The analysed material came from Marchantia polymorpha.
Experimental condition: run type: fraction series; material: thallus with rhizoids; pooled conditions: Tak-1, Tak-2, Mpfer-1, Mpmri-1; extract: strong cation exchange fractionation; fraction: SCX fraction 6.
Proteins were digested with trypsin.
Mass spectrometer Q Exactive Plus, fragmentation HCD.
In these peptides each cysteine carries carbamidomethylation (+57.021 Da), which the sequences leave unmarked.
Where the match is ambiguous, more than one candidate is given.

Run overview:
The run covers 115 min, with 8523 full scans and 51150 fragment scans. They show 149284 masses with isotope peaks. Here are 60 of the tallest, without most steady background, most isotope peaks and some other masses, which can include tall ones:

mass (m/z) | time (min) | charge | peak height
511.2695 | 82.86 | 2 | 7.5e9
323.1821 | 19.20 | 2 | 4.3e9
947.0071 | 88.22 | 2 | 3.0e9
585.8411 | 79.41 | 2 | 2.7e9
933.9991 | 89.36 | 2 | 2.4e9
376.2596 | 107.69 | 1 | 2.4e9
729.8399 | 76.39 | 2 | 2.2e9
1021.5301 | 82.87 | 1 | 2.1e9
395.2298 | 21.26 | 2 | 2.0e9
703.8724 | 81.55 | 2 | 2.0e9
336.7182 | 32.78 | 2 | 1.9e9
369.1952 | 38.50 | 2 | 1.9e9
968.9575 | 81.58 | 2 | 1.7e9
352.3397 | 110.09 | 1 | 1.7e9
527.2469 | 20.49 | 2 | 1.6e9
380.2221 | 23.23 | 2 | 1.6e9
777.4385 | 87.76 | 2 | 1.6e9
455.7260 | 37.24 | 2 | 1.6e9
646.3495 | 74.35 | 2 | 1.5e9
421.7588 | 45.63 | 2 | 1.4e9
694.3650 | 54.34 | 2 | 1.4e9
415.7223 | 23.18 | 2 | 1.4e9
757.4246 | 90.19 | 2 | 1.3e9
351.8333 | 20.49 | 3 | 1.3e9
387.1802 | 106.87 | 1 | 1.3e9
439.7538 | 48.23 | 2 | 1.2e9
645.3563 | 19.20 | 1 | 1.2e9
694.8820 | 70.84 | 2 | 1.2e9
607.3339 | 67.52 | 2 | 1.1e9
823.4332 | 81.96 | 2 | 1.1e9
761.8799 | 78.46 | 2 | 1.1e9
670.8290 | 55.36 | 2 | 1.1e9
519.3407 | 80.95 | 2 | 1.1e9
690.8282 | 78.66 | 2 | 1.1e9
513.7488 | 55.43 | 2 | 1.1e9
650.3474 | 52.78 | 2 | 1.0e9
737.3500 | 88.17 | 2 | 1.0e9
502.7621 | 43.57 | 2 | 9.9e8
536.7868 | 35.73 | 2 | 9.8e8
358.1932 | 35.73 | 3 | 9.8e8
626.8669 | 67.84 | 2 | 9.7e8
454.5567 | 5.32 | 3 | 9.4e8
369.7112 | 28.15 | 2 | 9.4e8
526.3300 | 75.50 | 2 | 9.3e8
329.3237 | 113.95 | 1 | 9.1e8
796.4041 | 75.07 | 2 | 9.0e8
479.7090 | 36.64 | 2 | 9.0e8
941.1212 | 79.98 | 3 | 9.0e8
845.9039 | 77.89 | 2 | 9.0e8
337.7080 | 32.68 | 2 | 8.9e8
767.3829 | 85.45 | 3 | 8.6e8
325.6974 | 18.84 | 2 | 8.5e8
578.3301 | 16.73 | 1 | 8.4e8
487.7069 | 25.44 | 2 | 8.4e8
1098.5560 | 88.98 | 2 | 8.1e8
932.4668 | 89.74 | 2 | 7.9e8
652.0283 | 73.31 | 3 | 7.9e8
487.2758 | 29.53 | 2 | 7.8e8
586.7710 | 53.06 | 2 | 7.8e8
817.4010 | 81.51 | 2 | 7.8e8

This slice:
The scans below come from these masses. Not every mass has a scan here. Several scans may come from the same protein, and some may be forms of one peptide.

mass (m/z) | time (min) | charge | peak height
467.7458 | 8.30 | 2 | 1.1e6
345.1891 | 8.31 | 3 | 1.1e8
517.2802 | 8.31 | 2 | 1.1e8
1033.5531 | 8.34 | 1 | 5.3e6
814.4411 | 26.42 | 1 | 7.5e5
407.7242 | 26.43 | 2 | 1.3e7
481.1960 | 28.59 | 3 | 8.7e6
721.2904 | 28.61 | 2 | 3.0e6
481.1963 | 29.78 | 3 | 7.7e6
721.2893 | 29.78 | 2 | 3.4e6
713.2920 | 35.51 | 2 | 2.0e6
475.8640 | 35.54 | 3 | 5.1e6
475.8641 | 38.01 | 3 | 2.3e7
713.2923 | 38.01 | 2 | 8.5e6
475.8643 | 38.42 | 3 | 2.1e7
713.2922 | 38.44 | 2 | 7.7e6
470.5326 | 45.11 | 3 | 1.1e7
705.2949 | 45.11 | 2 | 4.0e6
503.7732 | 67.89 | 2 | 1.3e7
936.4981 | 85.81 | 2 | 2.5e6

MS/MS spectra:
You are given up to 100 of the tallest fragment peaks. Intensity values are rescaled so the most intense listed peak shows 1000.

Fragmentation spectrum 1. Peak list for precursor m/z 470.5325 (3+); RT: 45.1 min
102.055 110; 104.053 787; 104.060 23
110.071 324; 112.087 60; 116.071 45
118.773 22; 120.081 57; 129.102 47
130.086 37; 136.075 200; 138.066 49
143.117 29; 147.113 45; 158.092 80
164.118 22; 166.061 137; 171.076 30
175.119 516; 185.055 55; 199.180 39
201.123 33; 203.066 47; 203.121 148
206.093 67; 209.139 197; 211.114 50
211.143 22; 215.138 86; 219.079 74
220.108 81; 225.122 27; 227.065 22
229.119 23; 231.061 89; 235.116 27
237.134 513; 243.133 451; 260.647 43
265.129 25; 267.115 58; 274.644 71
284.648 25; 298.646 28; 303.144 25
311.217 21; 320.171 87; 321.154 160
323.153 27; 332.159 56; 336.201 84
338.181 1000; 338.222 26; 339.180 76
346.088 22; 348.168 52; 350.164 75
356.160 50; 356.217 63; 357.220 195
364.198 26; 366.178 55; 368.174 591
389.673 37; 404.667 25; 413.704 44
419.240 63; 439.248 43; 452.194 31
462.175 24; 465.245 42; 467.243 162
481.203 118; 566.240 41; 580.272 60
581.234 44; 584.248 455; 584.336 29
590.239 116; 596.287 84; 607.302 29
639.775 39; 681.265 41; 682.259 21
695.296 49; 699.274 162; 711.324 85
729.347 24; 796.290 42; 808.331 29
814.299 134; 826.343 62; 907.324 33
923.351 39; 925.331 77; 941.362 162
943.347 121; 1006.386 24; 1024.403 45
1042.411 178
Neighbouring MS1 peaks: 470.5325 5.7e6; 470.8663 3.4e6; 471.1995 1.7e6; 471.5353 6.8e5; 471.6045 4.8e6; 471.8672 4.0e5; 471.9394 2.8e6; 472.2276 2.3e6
Suggested sequence: MVHVEDDDMYR
Estimated probability: 0.99
From: Tyrosinase copper-binding domain-containing protein (Mp_5g21450, A0AAF6BKR9)
Explained peaks: 175.119 (y1), 338.181 (y2), 235.116 (y3++), 584.248 (y4), 699.274 (y5), 814.299 (y6), 943.347 (y7), 1042.411 (y8), 590.239 (y9++), 639.775 (y10++), 368.174 (b3), 467.243 (b4), 596.287 (b5), 298.646 (b5++), 356.160 (b6++), 826.343 (b7), 941.362 (b8), 158.092 (y1-NH3), 320.171 (y2-H2O), 321.154 (y2-NH3), 452.194 (y3-NH3), 566.240 (y4-H2O), 681.265 (y5-H2O), 796.290 (y6-H2O), 925.331 (y7-H2O), 1024.403 (y8-H2O), 581.234 (y9-H2O++), 350.164 (b3-H2O), 225.122 (b4-H2O++), 808.331 (b7-H2O), 404.667 (b7-H2O++), 923.351 (b8-H2O), 462.175 (b8-H2O++), 203.121 (a2), 439.248 (a4), 201.123 (internal-VE-CO), 203.066 (internal-DD-CO), 209.139 (internal-VH-CO), 229.119 (internal-VE), 231.061 (internal-DD), 237.134 (internal-VH), 336.201 (internal-VHV), 346.088 (internal-DDD), 348.168 (internal-HVE-H2O), 366.178 (internal-HVE), 465.245 (internal-VHVE), 481.203 (internal-HVED), 102.055 (imm E), 104.053 (imm M), 110.071 (imm H), 112.087 (imm R-NH3), 136.075 (imm Y)

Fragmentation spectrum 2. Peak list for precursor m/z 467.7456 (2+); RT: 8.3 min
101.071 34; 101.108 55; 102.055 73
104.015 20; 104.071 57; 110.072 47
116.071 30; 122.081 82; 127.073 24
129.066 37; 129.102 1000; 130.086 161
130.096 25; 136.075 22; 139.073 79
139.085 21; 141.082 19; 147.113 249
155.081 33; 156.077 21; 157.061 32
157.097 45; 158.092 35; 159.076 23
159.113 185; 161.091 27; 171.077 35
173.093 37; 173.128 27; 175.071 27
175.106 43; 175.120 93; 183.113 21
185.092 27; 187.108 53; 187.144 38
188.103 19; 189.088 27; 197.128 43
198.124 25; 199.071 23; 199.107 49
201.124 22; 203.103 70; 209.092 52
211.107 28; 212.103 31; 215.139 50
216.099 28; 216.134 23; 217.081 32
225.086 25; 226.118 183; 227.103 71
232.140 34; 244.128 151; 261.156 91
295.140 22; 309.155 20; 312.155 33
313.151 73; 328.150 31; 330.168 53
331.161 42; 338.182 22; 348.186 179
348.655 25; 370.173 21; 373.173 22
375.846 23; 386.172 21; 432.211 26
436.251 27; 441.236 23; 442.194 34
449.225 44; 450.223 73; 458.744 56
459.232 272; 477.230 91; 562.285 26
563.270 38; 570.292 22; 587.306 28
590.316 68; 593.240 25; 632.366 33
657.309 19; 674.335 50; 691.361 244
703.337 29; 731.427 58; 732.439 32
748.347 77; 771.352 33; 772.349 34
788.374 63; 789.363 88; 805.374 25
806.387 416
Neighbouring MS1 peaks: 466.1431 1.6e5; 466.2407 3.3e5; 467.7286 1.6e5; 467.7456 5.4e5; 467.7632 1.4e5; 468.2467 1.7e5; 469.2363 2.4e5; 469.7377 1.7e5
Suggested sequence: KDTLESNK
Estimated probability: 0.99
From: Tyrosinase copper-binding domain-containing protein (Mp_5g21450, A0AAF6BKR9)
Explained peaks: 147.113 (y1), 261.156 (y2), 348.186 (y3), 477.230 (y4), 590.316 (y5), 691.361 (y6), 806.387 (y7), 244.128 (b2), 587.306 (b5), 674.335 (b6), 788.374 (b7), 129.102 (y1-H2O), 130.086 (y1-NH3), 331.161 (y3-NH3), 789.363 (y7-NH3), 226.118 (b2-H2O), 227.103 (b2-NH3), 328.150 (b3-NH3), 441.236 (b4-NH3), 657.309 (b6-NH3), 771.352 (b7-NH3), 101.108 (a1), 216.134 (a2), 458.744 (precursor-H2O++), 459.232 (precursor-NH3++), 187.144 (internal-TL-CO), 189.088 (internal-DT-CO), 197.128 (internal-TL-H2O), 199.071 (internal-DT-H2O), 215.139 (internal-TL), 217.081 (internal-DT), 312.155 (internal-DTL-H2O), 330.168 (internal-DTL), 102.055 (imm E)

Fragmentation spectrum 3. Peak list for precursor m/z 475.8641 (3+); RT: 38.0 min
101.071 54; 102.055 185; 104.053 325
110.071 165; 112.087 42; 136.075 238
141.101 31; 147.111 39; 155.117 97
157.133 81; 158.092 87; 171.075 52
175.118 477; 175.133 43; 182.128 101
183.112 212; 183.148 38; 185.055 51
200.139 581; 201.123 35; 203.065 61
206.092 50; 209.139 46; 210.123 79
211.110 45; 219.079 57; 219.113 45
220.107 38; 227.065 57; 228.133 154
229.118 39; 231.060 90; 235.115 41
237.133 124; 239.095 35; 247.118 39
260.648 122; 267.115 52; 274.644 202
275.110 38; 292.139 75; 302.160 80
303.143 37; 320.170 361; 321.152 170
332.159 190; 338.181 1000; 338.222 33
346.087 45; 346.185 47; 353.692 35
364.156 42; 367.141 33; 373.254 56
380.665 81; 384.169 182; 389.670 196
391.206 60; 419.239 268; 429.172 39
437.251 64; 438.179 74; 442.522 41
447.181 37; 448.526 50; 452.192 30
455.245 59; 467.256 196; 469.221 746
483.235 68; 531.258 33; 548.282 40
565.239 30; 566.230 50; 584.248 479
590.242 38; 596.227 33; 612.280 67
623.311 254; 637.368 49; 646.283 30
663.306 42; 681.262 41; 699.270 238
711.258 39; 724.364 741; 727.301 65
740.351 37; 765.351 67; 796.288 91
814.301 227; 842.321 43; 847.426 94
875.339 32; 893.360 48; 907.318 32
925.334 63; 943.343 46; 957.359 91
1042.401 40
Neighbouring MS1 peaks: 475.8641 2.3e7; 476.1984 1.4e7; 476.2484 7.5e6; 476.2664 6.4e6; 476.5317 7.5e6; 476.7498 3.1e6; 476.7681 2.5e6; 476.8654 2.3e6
Compared with scan 1, this peptide measures about 15.99 Da heavier. The peaks in common include that scan's y1, y2, y3++, y4, y5, y6, y7 and y9++. Moved by the same mass, divided by the ion's charge: scan 1's b3 to 384.169, b4 to 483.235, b5 to 612.280, b6++ to 364.156, b8 to 957.359.
Suggested sequence: M[+15.9949]VHVEDDDMYR
Estimated probability: 0.99
From: Tyrosinase copper-binding domain-containing protein (Mp_5g21450, A0AAF6BKR9)
Explained peaks: 175.118 (y1), 338.181 (y2), 469.221 (y3), 235.115 (y3++), 584.248 (y4), 699.270 (y5), 814.301 (y6), 943.343 (y7), 590.242 (y9++), 384.169 (b3), 483.235 (b4), 612.280 (b5), 727.301 (b6), 364.156 (b6++), 957.359 (b8), 158.092 (y1-NH3), 320.170 (y2-H2O), 321.152 (y2-NH3), 452.192 (y3-NH3), 681.262 (y5-H2O), 796.288 (y6-H2O), 925.334 (y7-H2O), 183.112 (b2-CH4SO), 419.239 (b4-CH4SO), 548.282 (b5-CH4SO), 663.306 (b6-CH4SO), 893.360 (b8-CH4SO), 219.113 (a2), 455.245 (a4), 201.123 (internal-VE-CO), 203.065 (internal-DD-CO), 209.139 (internal-VH-CO), 229.118 (internal-VE), 231.060 (internal-DD), 237.133 (internal-VH), 346.087 (internal-DDD), 102.055 (imm E), 104.053 (imm M), 110.071 (imm H), 112.087 (imm R-NH3), 136.075 (imm Y)

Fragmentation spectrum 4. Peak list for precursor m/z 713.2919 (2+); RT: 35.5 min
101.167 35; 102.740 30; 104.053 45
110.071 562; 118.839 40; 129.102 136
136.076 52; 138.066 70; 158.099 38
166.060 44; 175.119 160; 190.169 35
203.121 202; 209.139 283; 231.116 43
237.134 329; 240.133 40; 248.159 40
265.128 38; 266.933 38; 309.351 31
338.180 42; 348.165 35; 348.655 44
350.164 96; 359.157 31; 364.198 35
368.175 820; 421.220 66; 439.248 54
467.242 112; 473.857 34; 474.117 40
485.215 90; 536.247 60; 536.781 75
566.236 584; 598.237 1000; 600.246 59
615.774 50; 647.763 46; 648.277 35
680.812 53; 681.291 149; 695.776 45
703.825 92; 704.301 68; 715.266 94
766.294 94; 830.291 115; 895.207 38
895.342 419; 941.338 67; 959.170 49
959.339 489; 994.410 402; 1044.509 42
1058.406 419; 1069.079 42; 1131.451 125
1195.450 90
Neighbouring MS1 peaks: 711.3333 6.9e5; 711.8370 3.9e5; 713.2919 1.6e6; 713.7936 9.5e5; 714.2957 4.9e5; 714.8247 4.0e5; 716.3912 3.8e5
Compared with scan 1, the neutral mass is about 15.99 Da heavier. Recurring here: that scan's b3, b4, y1 and y2. Moved by the same mass: scan 1's y4 to 600.246, y5 to 715.266, y6 to 830.291, y7 to 959.339, y8 to 1058.406.
Suggested sequence: MVHVEDDDM[+15.9949]YR
Estimated probability: 0.99
From: Tyrosinase copper-binding domain-containing protein (Mp_5g21450, A0AAF6BKR9)
Explained peaks: 175.119 (y1), 338.180 (y2), 485.215 (y3), 600.246 (y4), 715.266 (y5), 830.291 (y6), 959.339 (y7), 1058.406 (y8), 1195.450 (y9), 598.237 (y9++), 647.763 (y10++), 231.116 (b2), 368.175 (b3), 467.242 (b4), 421.220 (y3-CH4SO), 536.247 (y4-CH4SO), 766.294 (y6-CH4SO), 895.342 (y7-CH4SO), 941.338 (y7-H2O), 994.410 (y8-CH4SO), 566.236 (y9-CH4SO++), 615.774 (y10-CH4SO++), 350.164 (b3-H2O), 203.121 (a2), 439.248 (a4), 681.291 (precursor-CH4SO++), 209.139 (internal-VH-CO), 237.134 (internal-VH), 104.053 (imm M), 110.071 (imm H), 136.076 (imm Y)

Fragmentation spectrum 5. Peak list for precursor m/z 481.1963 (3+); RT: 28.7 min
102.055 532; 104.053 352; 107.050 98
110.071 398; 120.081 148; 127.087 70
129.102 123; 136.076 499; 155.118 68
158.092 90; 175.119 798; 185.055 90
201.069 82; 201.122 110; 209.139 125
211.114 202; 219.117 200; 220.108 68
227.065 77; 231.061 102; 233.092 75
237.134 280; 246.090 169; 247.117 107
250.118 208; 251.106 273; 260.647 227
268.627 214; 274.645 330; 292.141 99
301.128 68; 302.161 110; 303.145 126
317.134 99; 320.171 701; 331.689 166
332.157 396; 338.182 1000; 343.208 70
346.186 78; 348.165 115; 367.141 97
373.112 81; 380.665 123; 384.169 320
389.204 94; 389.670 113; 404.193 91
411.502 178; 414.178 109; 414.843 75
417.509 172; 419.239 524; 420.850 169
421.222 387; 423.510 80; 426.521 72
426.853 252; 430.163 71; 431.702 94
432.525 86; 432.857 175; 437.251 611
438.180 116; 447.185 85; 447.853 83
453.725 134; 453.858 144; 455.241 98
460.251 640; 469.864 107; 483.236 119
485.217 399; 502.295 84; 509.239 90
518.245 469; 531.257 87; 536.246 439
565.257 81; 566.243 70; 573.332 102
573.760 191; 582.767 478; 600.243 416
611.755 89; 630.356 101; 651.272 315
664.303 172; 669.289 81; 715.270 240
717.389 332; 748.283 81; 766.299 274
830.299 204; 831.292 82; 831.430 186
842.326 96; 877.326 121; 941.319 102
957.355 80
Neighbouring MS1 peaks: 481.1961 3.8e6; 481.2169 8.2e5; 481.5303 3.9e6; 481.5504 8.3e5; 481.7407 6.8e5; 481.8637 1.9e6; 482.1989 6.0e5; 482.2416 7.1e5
Compared with scan 3, this peptide measures about 16.00 Da heavier. The peaks in common include scan 3's b3, b4, b8, y1 and y2. Shifted by that mass: scan 3's y3 to 485.217, y4 to 600.243, y5 to 715.270, y6 to 830.299.
Suggested sequence: M[+15.9949]VHVEDDDM[+15.9949]YR
Estimated probability: 0.99
From: Tyrosinase copper-binding domain-containing protein (Mp_5g21450, A0AAF6BKR9)
Explained peaks: 175.119 (y1), 338.182 (y2), 485.217 (y3), 600.243 (y4), 715.270 (y5), 830.299 (y6), 384.169 (b3), 483.236 (b4), 842.326 (b7), 957.355 (b8), 158.092 (y1-NH3), 320.171 (y2-H2O), 421.222 (y3-CH4SO), 536.246 (y4-CH4SO), 651.272 (y5-CH4SO), 766.299 (y6-CH4SO), 419.239 (b4-CH4SO), 219.117 (a2), 455.241 (a4), 102.055 (imm E), 104.053 (imm M), 110.071 (imm H), 136.076 (imm Y)
Likely also present: MNSGLPSTR, 2+, precursor 481.74. Ions: 246.090 (b2), 460.251 (y4), 573.332 (y5), 630.356 (y6), 717.389 (y7), 831.430 (y8)

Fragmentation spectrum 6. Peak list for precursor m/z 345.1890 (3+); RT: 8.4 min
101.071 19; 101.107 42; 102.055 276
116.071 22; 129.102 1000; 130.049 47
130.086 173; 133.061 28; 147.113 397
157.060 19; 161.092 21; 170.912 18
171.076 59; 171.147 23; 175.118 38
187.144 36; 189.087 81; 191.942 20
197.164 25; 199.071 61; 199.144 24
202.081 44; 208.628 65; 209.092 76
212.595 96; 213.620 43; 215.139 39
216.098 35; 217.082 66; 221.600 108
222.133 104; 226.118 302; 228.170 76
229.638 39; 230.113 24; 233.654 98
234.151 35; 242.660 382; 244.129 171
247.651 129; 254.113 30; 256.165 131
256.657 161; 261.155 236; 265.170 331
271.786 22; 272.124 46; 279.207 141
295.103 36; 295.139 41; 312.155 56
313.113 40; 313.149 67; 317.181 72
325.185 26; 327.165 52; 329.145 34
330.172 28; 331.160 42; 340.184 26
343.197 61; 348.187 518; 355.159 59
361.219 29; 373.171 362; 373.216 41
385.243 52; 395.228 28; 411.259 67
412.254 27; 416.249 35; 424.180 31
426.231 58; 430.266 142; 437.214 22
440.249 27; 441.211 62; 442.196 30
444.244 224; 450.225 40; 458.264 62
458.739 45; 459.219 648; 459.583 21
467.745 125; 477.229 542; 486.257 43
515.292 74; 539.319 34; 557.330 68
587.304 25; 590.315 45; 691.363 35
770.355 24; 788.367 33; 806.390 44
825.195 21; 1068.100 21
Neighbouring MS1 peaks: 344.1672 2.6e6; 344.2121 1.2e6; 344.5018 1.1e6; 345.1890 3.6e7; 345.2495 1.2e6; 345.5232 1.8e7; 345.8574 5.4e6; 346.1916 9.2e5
Compared with scan 2, this peptide measures about 99.07 Da heavier. The two peak together, so the shorter may have broken off the longer in the ion source. Recurring here: that scan's y1, y2, y3, y4, y5, y6 and y7. Shifted by that mass: that scan's b2 to 343.197 (b3 here).
Suggested sequence: VKDTLESNK
Estimated probability: 0.99
From: Tyrosinase copper-binding domain-containing protein (Mp_5g21450, A0AAF6BKR9)
Explained peaks: 147.113 (y1), 261.155 (y2), 348.187 (y3), 477.229 (y4), 590.315 (y5), 691.363 (y6), 806.390 (y7), 467.745 (y8++), 228.170 (b2), 343.197 (b3), 444.244 (b4), 557.330 (b5), 129.102 (y1-H2O), 130.086 (y1-NH3), 244.129 (y2-NH3), 331.160 (y3-NH3), 459.219 (y4-H2O), 230.113 (y4-H2O++), 458.739 (y8-H2O++), 325.185 (b3-H2O), 426.231 (b4-H2O), 213.620 (b4-H2O++), 539.319 (b5-H2O), 416.249 (a4), 101.107 (imm K), 102.055 (imm E)

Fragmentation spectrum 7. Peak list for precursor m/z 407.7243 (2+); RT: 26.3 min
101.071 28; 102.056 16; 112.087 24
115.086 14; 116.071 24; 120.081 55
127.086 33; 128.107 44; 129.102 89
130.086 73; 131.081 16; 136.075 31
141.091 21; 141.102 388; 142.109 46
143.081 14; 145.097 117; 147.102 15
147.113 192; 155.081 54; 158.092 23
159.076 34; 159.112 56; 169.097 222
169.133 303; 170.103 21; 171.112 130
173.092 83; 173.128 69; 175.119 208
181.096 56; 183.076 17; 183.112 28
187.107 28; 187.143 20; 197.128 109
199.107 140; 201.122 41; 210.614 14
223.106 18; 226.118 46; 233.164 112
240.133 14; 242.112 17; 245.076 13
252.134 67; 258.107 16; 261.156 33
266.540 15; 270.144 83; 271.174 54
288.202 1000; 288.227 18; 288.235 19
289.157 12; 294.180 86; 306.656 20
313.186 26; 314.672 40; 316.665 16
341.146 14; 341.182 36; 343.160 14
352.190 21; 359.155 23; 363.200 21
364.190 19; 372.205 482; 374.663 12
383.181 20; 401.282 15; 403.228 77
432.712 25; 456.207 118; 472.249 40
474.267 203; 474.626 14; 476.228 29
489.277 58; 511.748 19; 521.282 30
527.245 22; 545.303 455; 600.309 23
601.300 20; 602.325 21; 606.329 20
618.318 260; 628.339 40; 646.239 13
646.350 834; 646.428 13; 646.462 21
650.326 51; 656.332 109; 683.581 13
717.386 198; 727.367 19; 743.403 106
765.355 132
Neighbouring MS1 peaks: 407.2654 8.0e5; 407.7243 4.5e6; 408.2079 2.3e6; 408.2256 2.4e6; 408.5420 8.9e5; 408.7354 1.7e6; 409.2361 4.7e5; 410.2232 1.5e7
Suggested sequence: APTAADLR
Estimated probability: 0.99
From: Tyrosinase copper-binding domain-containing protein (Mp_5g21450, A0AAF6BKR9)
Explained peaks: 175.119 (y1), 288.202 (y2), 403.228 (y3), 474.267 (y4), 545.303 (y5), 646.350 (y6), 743.403 (y7), 372.205 (y7++), 169.097 (b2), 270.144 (b3), 341.182 (b4), 527.245 (b6), 158.092 (y1-NH3), 271.174 (y2-NH3), 628.339 (y6-H2O), 314.672 (y6-H2O++), 363.200 (y7-H2O++), 252.134 (b3-H2O), 141.102 (a2), 313.186 (a4), 115.086 (internal-AA-CO), 143.081 (internal-AA), 145.097 (internal-TA-CO), 155.081 (internal-TA-H2O), 171.112 (internal-PT-CO), 173.092 (internal-TA), 181.096 (internal-PT-H2O), 199.107 (internal-PT), 258.107 (internal-AAD), 359.155 (internal-TAAD), 456.207 (internal-PTAAD), 112.087 (imm R-NH3)

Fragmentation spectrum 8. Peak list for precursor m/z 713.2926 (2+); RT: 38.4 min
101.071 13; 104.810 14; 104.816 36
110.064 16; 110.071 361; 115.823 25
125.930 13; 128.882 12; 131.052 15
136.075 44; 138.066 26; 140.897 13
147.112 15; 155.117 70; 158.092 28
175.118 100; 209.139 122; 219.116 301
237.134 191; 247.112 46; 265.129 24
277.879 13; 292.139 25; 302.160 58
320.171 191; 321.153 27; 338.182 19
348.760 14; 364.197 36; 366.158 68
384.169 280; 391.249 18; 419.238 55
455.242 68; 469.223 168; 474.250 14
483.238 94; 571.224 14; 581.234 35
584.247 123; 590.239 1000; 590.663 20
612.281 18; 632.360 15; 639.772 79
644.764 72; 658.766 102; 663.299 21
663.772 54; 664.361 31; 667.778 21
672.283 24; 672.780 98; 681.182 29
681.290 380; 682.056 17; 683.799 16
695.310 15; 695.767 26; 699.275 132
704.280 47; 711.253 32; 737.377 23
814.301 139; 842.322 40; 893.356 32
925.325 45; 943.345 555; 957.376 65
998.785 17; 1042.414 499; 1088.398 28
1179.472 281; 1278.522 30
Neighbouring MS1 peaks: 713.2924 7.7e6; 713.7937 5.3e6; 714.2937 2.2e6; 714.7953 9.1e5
Same neutral mass as scan 3, in a different charge state and at about the same time. Shared peaks include that scan's y1, y2, y3, y4, y5, y6, y7 and y9++.
Suggested sequence: M[+15.9949]VHVEDDDMYR
Estimated probability: 0.99
From: Tyrosinase copper-binding domain-containing protein (Mp_5g21450, A0AAF6BKR9)
Explained peaks: 175.118 (y1), 338.182 (y2), 469.223 (y3), 584.247 (y4), 699.275 (y5), 814.301 (y6), 943.345 (y7), 1042.414 (y8), 1179.472 (y9), 590.239 (y9++), 639.772 (y10++), 247.112 (b2), 384.169 (b3), 483.238 (b4), 612.281 (b5), 1088.398 (b9), 158.092 (y1-NH3), 320.171 (y2-H2O), 321.153 (y2-NH3), 925.325 (y7-H2O), 581.234 (y9-H2O++), 366.158 (b3-H2O), 419.238 (b4-CH4SO), 893.356 (b8-CH4SO), 219.116 (a2), 455.242 (a4), 681.290 (precursor-CH4SO++), 704.280 (precursor-H2O++), 209.139 (internal-VH-CO), 237.134 (internal-VH), 110.071 (imm H), 136.075 (imm Y)

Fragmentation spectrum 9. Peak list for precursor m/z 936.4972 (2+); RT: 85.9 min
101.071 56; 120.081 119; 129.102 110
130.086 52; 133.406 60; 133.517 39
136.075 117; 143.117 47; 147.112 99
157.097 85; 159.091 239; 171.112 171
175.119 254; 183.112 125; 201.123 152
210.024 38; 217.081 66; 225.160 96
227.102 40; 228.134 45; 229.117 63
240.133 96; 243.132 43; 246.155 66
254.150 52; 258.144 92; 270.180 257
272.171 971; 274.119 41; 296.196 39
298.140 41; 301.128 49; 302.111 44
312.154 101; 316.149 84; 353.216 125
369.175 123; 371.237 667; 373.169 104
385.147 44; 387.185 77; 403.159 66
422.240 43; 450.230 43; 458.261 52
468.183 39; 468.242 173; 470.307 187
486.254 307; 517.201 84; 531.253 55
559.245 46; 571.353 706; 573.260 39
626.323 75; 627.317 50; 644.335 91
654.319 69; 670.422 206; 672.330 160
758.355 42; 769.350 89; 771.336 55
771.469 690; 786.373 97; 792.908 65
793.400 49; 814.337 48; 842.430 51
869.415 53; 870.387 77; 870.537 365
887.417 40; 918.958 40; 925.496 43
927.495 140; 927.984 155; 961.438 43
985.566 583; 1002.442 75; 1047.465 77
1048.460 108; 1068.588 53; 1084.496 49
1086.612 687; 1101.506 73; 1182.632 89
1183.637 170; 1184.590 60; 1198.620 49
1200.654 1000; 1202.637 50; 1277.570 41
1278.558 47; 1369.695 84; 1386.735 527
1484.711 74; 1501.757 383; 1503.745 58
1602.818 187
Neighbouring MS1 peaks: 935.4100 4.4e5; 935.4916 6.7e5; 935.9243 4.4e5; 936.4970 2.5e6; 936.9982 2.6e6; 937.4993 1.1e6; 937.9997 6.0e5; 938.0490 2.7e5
Suggested sequence: LGVTDWNTDVTVTVVPR
Estimated probability: 0.99
From: Tyrosinase copper-binding domain-containing protein (Mp_5g21450, A0AAF6BKR9)
Explained peaks: 175.119 (y1), 272.171 (y2), 371.237 (y3), 470.307 (y4), 571.353 (y5), 670.422 (y6), 771.469 (y7), 870.537 (y8), 985.566 (y9), 1086.612 (y10), 1200.654 (y11), 1386.735 (y12), 1602.818 (y14), 171.112 (b2), 270.180 (b3), 486.254 (b5), 672.330 (b6), 786.373 (b7), 887.417 (b8), 1002.442 (b9), 1101.506 (b10), 1501.757 (b14), 1182.632 (y11-H2O), 1183.637 (y11-NH3), 1369.695 (y12-NH3), 792.908 (y14-H2O++), 793.400 (y14-NH3++), 842.430 (y15-H2O++), 353.216 (b4-H2O), 468.242 (b5-H2O), 654.319 (b6-H2O), 769.350 (b7-NH3), 869.415 (b8-H2O), 870.387 (b8-NH3), 1084.496 (b10-NH3), 1484.711 (b14-NH3), 143.117 (a2), 458.261 (a5), 644.335 (a6), 927.495 (precursor-H2O++), 927.984 (precursor-NH3++), 129.102 (internal-GV-CO), 157.097 (internal-GV), 183.112 (internal-VT-H2O), 201.123 (internal-VT), 217.081 (internal-TD), 240.133 (internal-GVT-H2O), 258.144 (internal-GVT), 274.119 (internal-DW-CO), 296.196 (internal-VVP), 298.140 (internal-VTD-H2O), 301.128 (internal-WN), 302.111 (internal-DW), 316.149 (internal-VTD), 373.169 (internal-GVTD), 385.147 (internal-TDW-H2O), 403.159 (internal-TDW), 517.201 (internal-TDWN), 159.091 (imm W)

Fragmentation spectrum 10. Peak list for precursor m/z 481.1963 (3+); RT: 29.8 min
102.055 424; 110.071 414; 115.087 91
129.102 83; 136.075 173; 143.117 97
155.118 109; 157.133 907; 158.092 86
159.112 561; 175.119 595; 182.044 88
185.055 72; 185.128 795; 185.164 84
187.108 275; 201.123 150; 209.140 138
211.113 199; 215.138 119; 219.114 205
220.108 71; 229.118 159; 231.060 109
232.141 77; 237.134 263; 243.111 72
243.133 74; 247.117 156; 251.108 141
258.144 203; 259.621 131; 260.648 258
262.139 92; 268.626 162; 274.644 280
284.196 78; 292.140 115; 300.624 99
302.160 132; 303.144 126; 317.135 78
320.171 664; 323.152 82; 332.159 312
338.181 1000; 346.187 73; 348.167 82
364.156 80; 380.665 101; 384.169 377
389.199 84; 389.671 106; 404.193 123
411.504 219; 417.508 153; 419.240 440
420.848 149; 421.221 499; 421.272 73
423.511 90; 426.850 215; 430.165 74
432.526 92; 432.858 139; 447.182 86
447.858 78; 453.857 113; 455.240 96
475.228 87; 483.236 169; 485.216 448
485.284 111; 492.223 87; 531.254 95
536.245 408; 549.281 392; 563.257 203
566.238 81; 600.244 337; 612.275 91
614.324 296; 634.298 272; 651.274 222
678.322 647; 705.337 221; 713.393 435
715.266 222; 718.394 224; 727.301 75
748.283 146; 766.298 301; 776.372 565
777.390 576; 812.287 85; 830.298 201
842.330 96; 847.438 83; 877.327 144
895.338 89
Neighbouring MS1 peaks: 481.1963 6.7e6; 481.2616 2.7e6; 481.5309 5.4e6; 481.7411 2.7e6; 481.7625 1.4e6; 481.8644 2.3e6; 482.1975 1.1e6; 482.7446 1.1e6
Same precursor as scan 5. Recurring here: scan 5's b4, b7, y1, y2, y3, y4, y5 and y6.
Suggested sequence: M[+15.9949]VHVEDDDM[+15.9949]YR
Estimated probability: 0.99
From: Tyrosinase copper-binding domain-containing protein (Mp_5g21450, A0AAF6BKR9)
Explained peaks: 175.119 (y1), 338.181 (y2), 485.216 (y3), 243.111 (y3++), 600.244 (y4), 300.624 (y4++), 715.266 (y5), 830.298 (y6), 384.169 (b3), 483.236 (b4), 612.275 (b5), 727.301 (b6), 364.156 (b6++), 842.330 (b7), 158.092 (y1-NH3), 320.171 (y2-H2O), 421.221 (y3-CH4SO), 211.113 (y3-CH4SO++), 536.245 (y4-CH4SO), 268.626 (y4-CH4SO++), 651.274 (y5-CH4SO), 766.298 (y6-CH4SO), 812.287 (y6-H2O), 895.338 (y7-CH4SO), 419.240 (b4-CH4SO), 219.114 (a2), 455.240 (a4), 102.055 (imm E), 110.071 (imm H), 136.075 (imm Y)

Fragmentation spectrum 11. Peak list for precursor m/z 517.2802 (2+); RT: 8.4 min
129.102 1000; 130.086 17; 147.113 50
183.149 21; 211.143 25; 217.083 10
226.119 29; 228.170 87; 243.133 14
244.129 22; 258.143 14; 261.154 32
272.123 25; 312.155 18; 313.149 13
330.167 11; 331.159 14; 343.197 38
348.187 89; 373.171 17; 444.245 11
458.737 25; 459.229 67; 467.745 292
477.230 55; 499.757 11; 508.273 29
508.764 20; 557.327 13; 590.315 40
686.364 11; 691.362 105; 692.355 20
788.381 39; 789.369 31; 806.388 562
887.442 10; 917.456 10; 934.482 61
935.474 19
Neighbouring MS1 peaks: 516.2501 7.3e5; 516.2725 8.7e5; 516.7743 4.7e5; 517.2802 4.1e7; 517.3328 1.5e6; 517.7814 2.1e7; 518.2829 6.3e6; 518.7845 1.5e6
Same neutral mass as scan 6, in a different charge state and at about the same time. The peaks in common include that scan's y1, y2, y3, y4, y5, y6, y7 and y8++.
Suggested sequence: VKDTLESNK
Estimated probability: 0.99
From: Tyrosinase copper-binding domain-containing protein (Mp_5g21450, A0AAF6BKR9)
Explained peaks: 147.113 (y1), 261.154 (y2), 348.187 (y3), 477.230 (y4), 590.315 (y5), 691.362 (y6), 806.388 (y7), 934.482 (y8), 467.745 (y8++), 228.170 (b2), 343.197 (b3), 444.245 (b4), 557.327 (b5), 686.364 (b6), 887.442 (b8), 129.102 (y1-H2O), 130.086 (y1-NH3), 244.129 (y2-NH3), 331.159 (y3-NH3), 788.381 (y7-H2O), 789.369 (y7-NH3), 917.456 (y8-NH3), 458.737 (y8-H2O++), 211.143 (b2-NH3), 508.273 (precursor-H2O++), 508.764 (precursor-NH3++), 217.083 (internal-DT), 243.133 (internal-LE), 312.155 (internal-DTL-H2O), 330.167 (internal-DTL)

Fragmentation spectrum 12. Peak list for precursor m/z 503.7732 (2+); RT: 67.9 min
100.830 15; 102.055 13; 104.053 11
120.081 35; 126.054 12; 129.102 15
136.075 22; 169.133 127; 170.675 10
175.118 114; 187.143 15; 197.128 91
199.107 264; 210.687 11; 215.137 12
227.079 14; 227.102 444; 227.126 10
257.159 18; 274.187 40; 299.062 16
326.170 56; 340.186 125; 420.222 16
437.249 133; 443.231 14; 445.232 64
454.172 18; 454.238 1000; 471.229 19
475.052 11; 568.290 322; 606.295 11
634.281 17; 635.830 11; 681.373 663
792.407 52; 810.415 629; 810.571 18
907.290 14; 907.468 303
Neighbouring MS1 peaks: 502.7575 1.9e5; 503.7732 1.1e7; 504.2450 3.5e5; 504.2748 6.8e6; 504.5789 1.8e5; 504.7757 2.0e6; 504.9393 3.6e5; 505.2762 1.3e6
Suggested sequence: VPELMYVR
Estimated probability: 0.99
From: Tyrosinase copper-binding domain-containing protein (Mp_5g21450, A0AAF6BKR9)
Explained peaks: 175.118 (y1), 274.187 (y2), 437.249 (y3), 568.290 (y4), 681.373 (y5), 810.415 (y6), 907.468 (y7), 454.238 (y7++), 197.128 (b2), 326.170 (b3), 257.159 (y2-NH3), 420.222 (y3-NH3), 792.407 (y6-H2O), 445.232 (y7-H2O++), 169.133 (a2), 199.107 (internal-PE-CO), 227.102 (internal-PE), 340.186 (internal-PEL), 471.229 (internal-PELM), 102.055 (imm E), 104.053 (imm M), 136.075 (imm Y)

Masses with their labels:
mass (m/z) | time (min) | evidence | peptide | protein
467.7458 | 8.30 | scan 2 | KDTLESNK | Tyrosinase copper-binding domain-containing protein (A0AAF6BKR9)
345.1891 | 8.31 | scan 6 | VKDTLESNK | Tyrosinase copper-binding domain-containing protein (A0AAF6BKR9)
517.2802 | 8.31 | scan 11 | VKDTLESNK | Tyrosinase copper-binding domain-containing protein (A0AAF6BKR9)
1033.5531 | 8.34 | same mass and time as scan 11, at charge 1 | VKDTLESNK | Tyrosinase copper-binding domain-containing protein (A0AAF6BKR9)
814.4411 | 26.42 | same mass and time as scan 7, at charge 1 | APTAADLR | Tyrosinase copper-binding domain-containing protein (A0AAF6BKR9)
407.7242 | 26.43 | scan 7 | APTAADLR | Tyrosinase copper-binding domain-containing protein (A0AAF6BKR9)
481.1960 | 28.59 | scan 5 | M[+15.9949]VHVEDDDM[+15.9949]YR | Tyrosinase copper-binding domain-containing protein (A0AAF6BKR9)
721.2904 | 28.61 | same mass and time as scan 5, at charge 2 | M[+15.9949]VHVEDDDM[+15.9949]YR | Tyrosinase copper-binding domain-containing protein (A0AAF6BKR9)
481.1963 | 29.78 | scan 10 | M[+15.9949]VHVEDDDM[+15.9949]YR | Tyrosinase copper-binding domain-containing protein (A0AAF6BKR9)
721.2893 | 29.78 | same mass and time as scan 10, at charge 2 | M[+15.9949]VHVEDDDM[+15.9949]YR | Tyrosinase copper-binding domain-containing protein (A0AAF6BKR9)
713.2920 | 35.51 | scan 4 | MVHVEDDDM[+15.9949]YR | Tyrosinase copper-binding domain-containing protein (A0AAF6BKR9)
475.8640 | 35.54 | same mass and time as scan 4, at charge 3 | MVHVEDDDM[+15.9949]YR | Tyrosinase copper-binding domain-containing protein (A0AAF6BKR9)
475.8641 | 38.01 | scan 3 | M[+15.9949]VHVEDDDMYR | Tyrosinase copper-binding domain-containing protein (A0AAF6BKR9)
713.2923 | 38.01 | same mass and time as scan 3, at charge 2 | M[+15.9949]VHVEDDDMYR | Tyrosinase copper-binding domain-containing protein (A0AAF6BKR9)
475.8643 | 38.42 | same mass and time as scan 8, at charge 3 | M[+15.9949]VHVEDDDMYR | Tyrosinase copper-binding domain-containing protein (A0AAF6BKR9)
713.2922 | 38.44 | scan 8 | M[+15.9949]VHVEDDDMYR | Tyrosinase copper-binding domain-containing protein (A0AAF6BKR9)
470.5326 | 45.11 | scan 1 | MVHVEDDDMYR | Tyrosinase copper-binding domain-containing protein (A0AAF6BKR9)
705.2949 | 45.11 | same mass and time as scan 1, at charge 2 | MVHVEDDDMYR | Tyrosinase copper-binding domain-containing protein (A0AAF6BKR9)
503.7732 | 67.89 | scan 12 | VPELMYVR | Tyrosinase copper-binding domain-containing protein (A0AAF6BKR9)
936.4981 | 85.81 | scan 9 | LGVTDWNTDVTVTVVPR | Tyrosinase copper-binding domain-containing protein (A0AAF6BKR9)

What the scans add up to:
- Scans 1, 2, 3, 4, 5, 6, 7, 8, 9, 10, 11 and 12: 6 peptides of Tyrosinase copper-binding domain-containing protein (Mp_5g21450, A0AAF6BKR9). These scans cover residues 441-449, 502-509, 530-537, 579-589 and 604-620 of its 643 residues.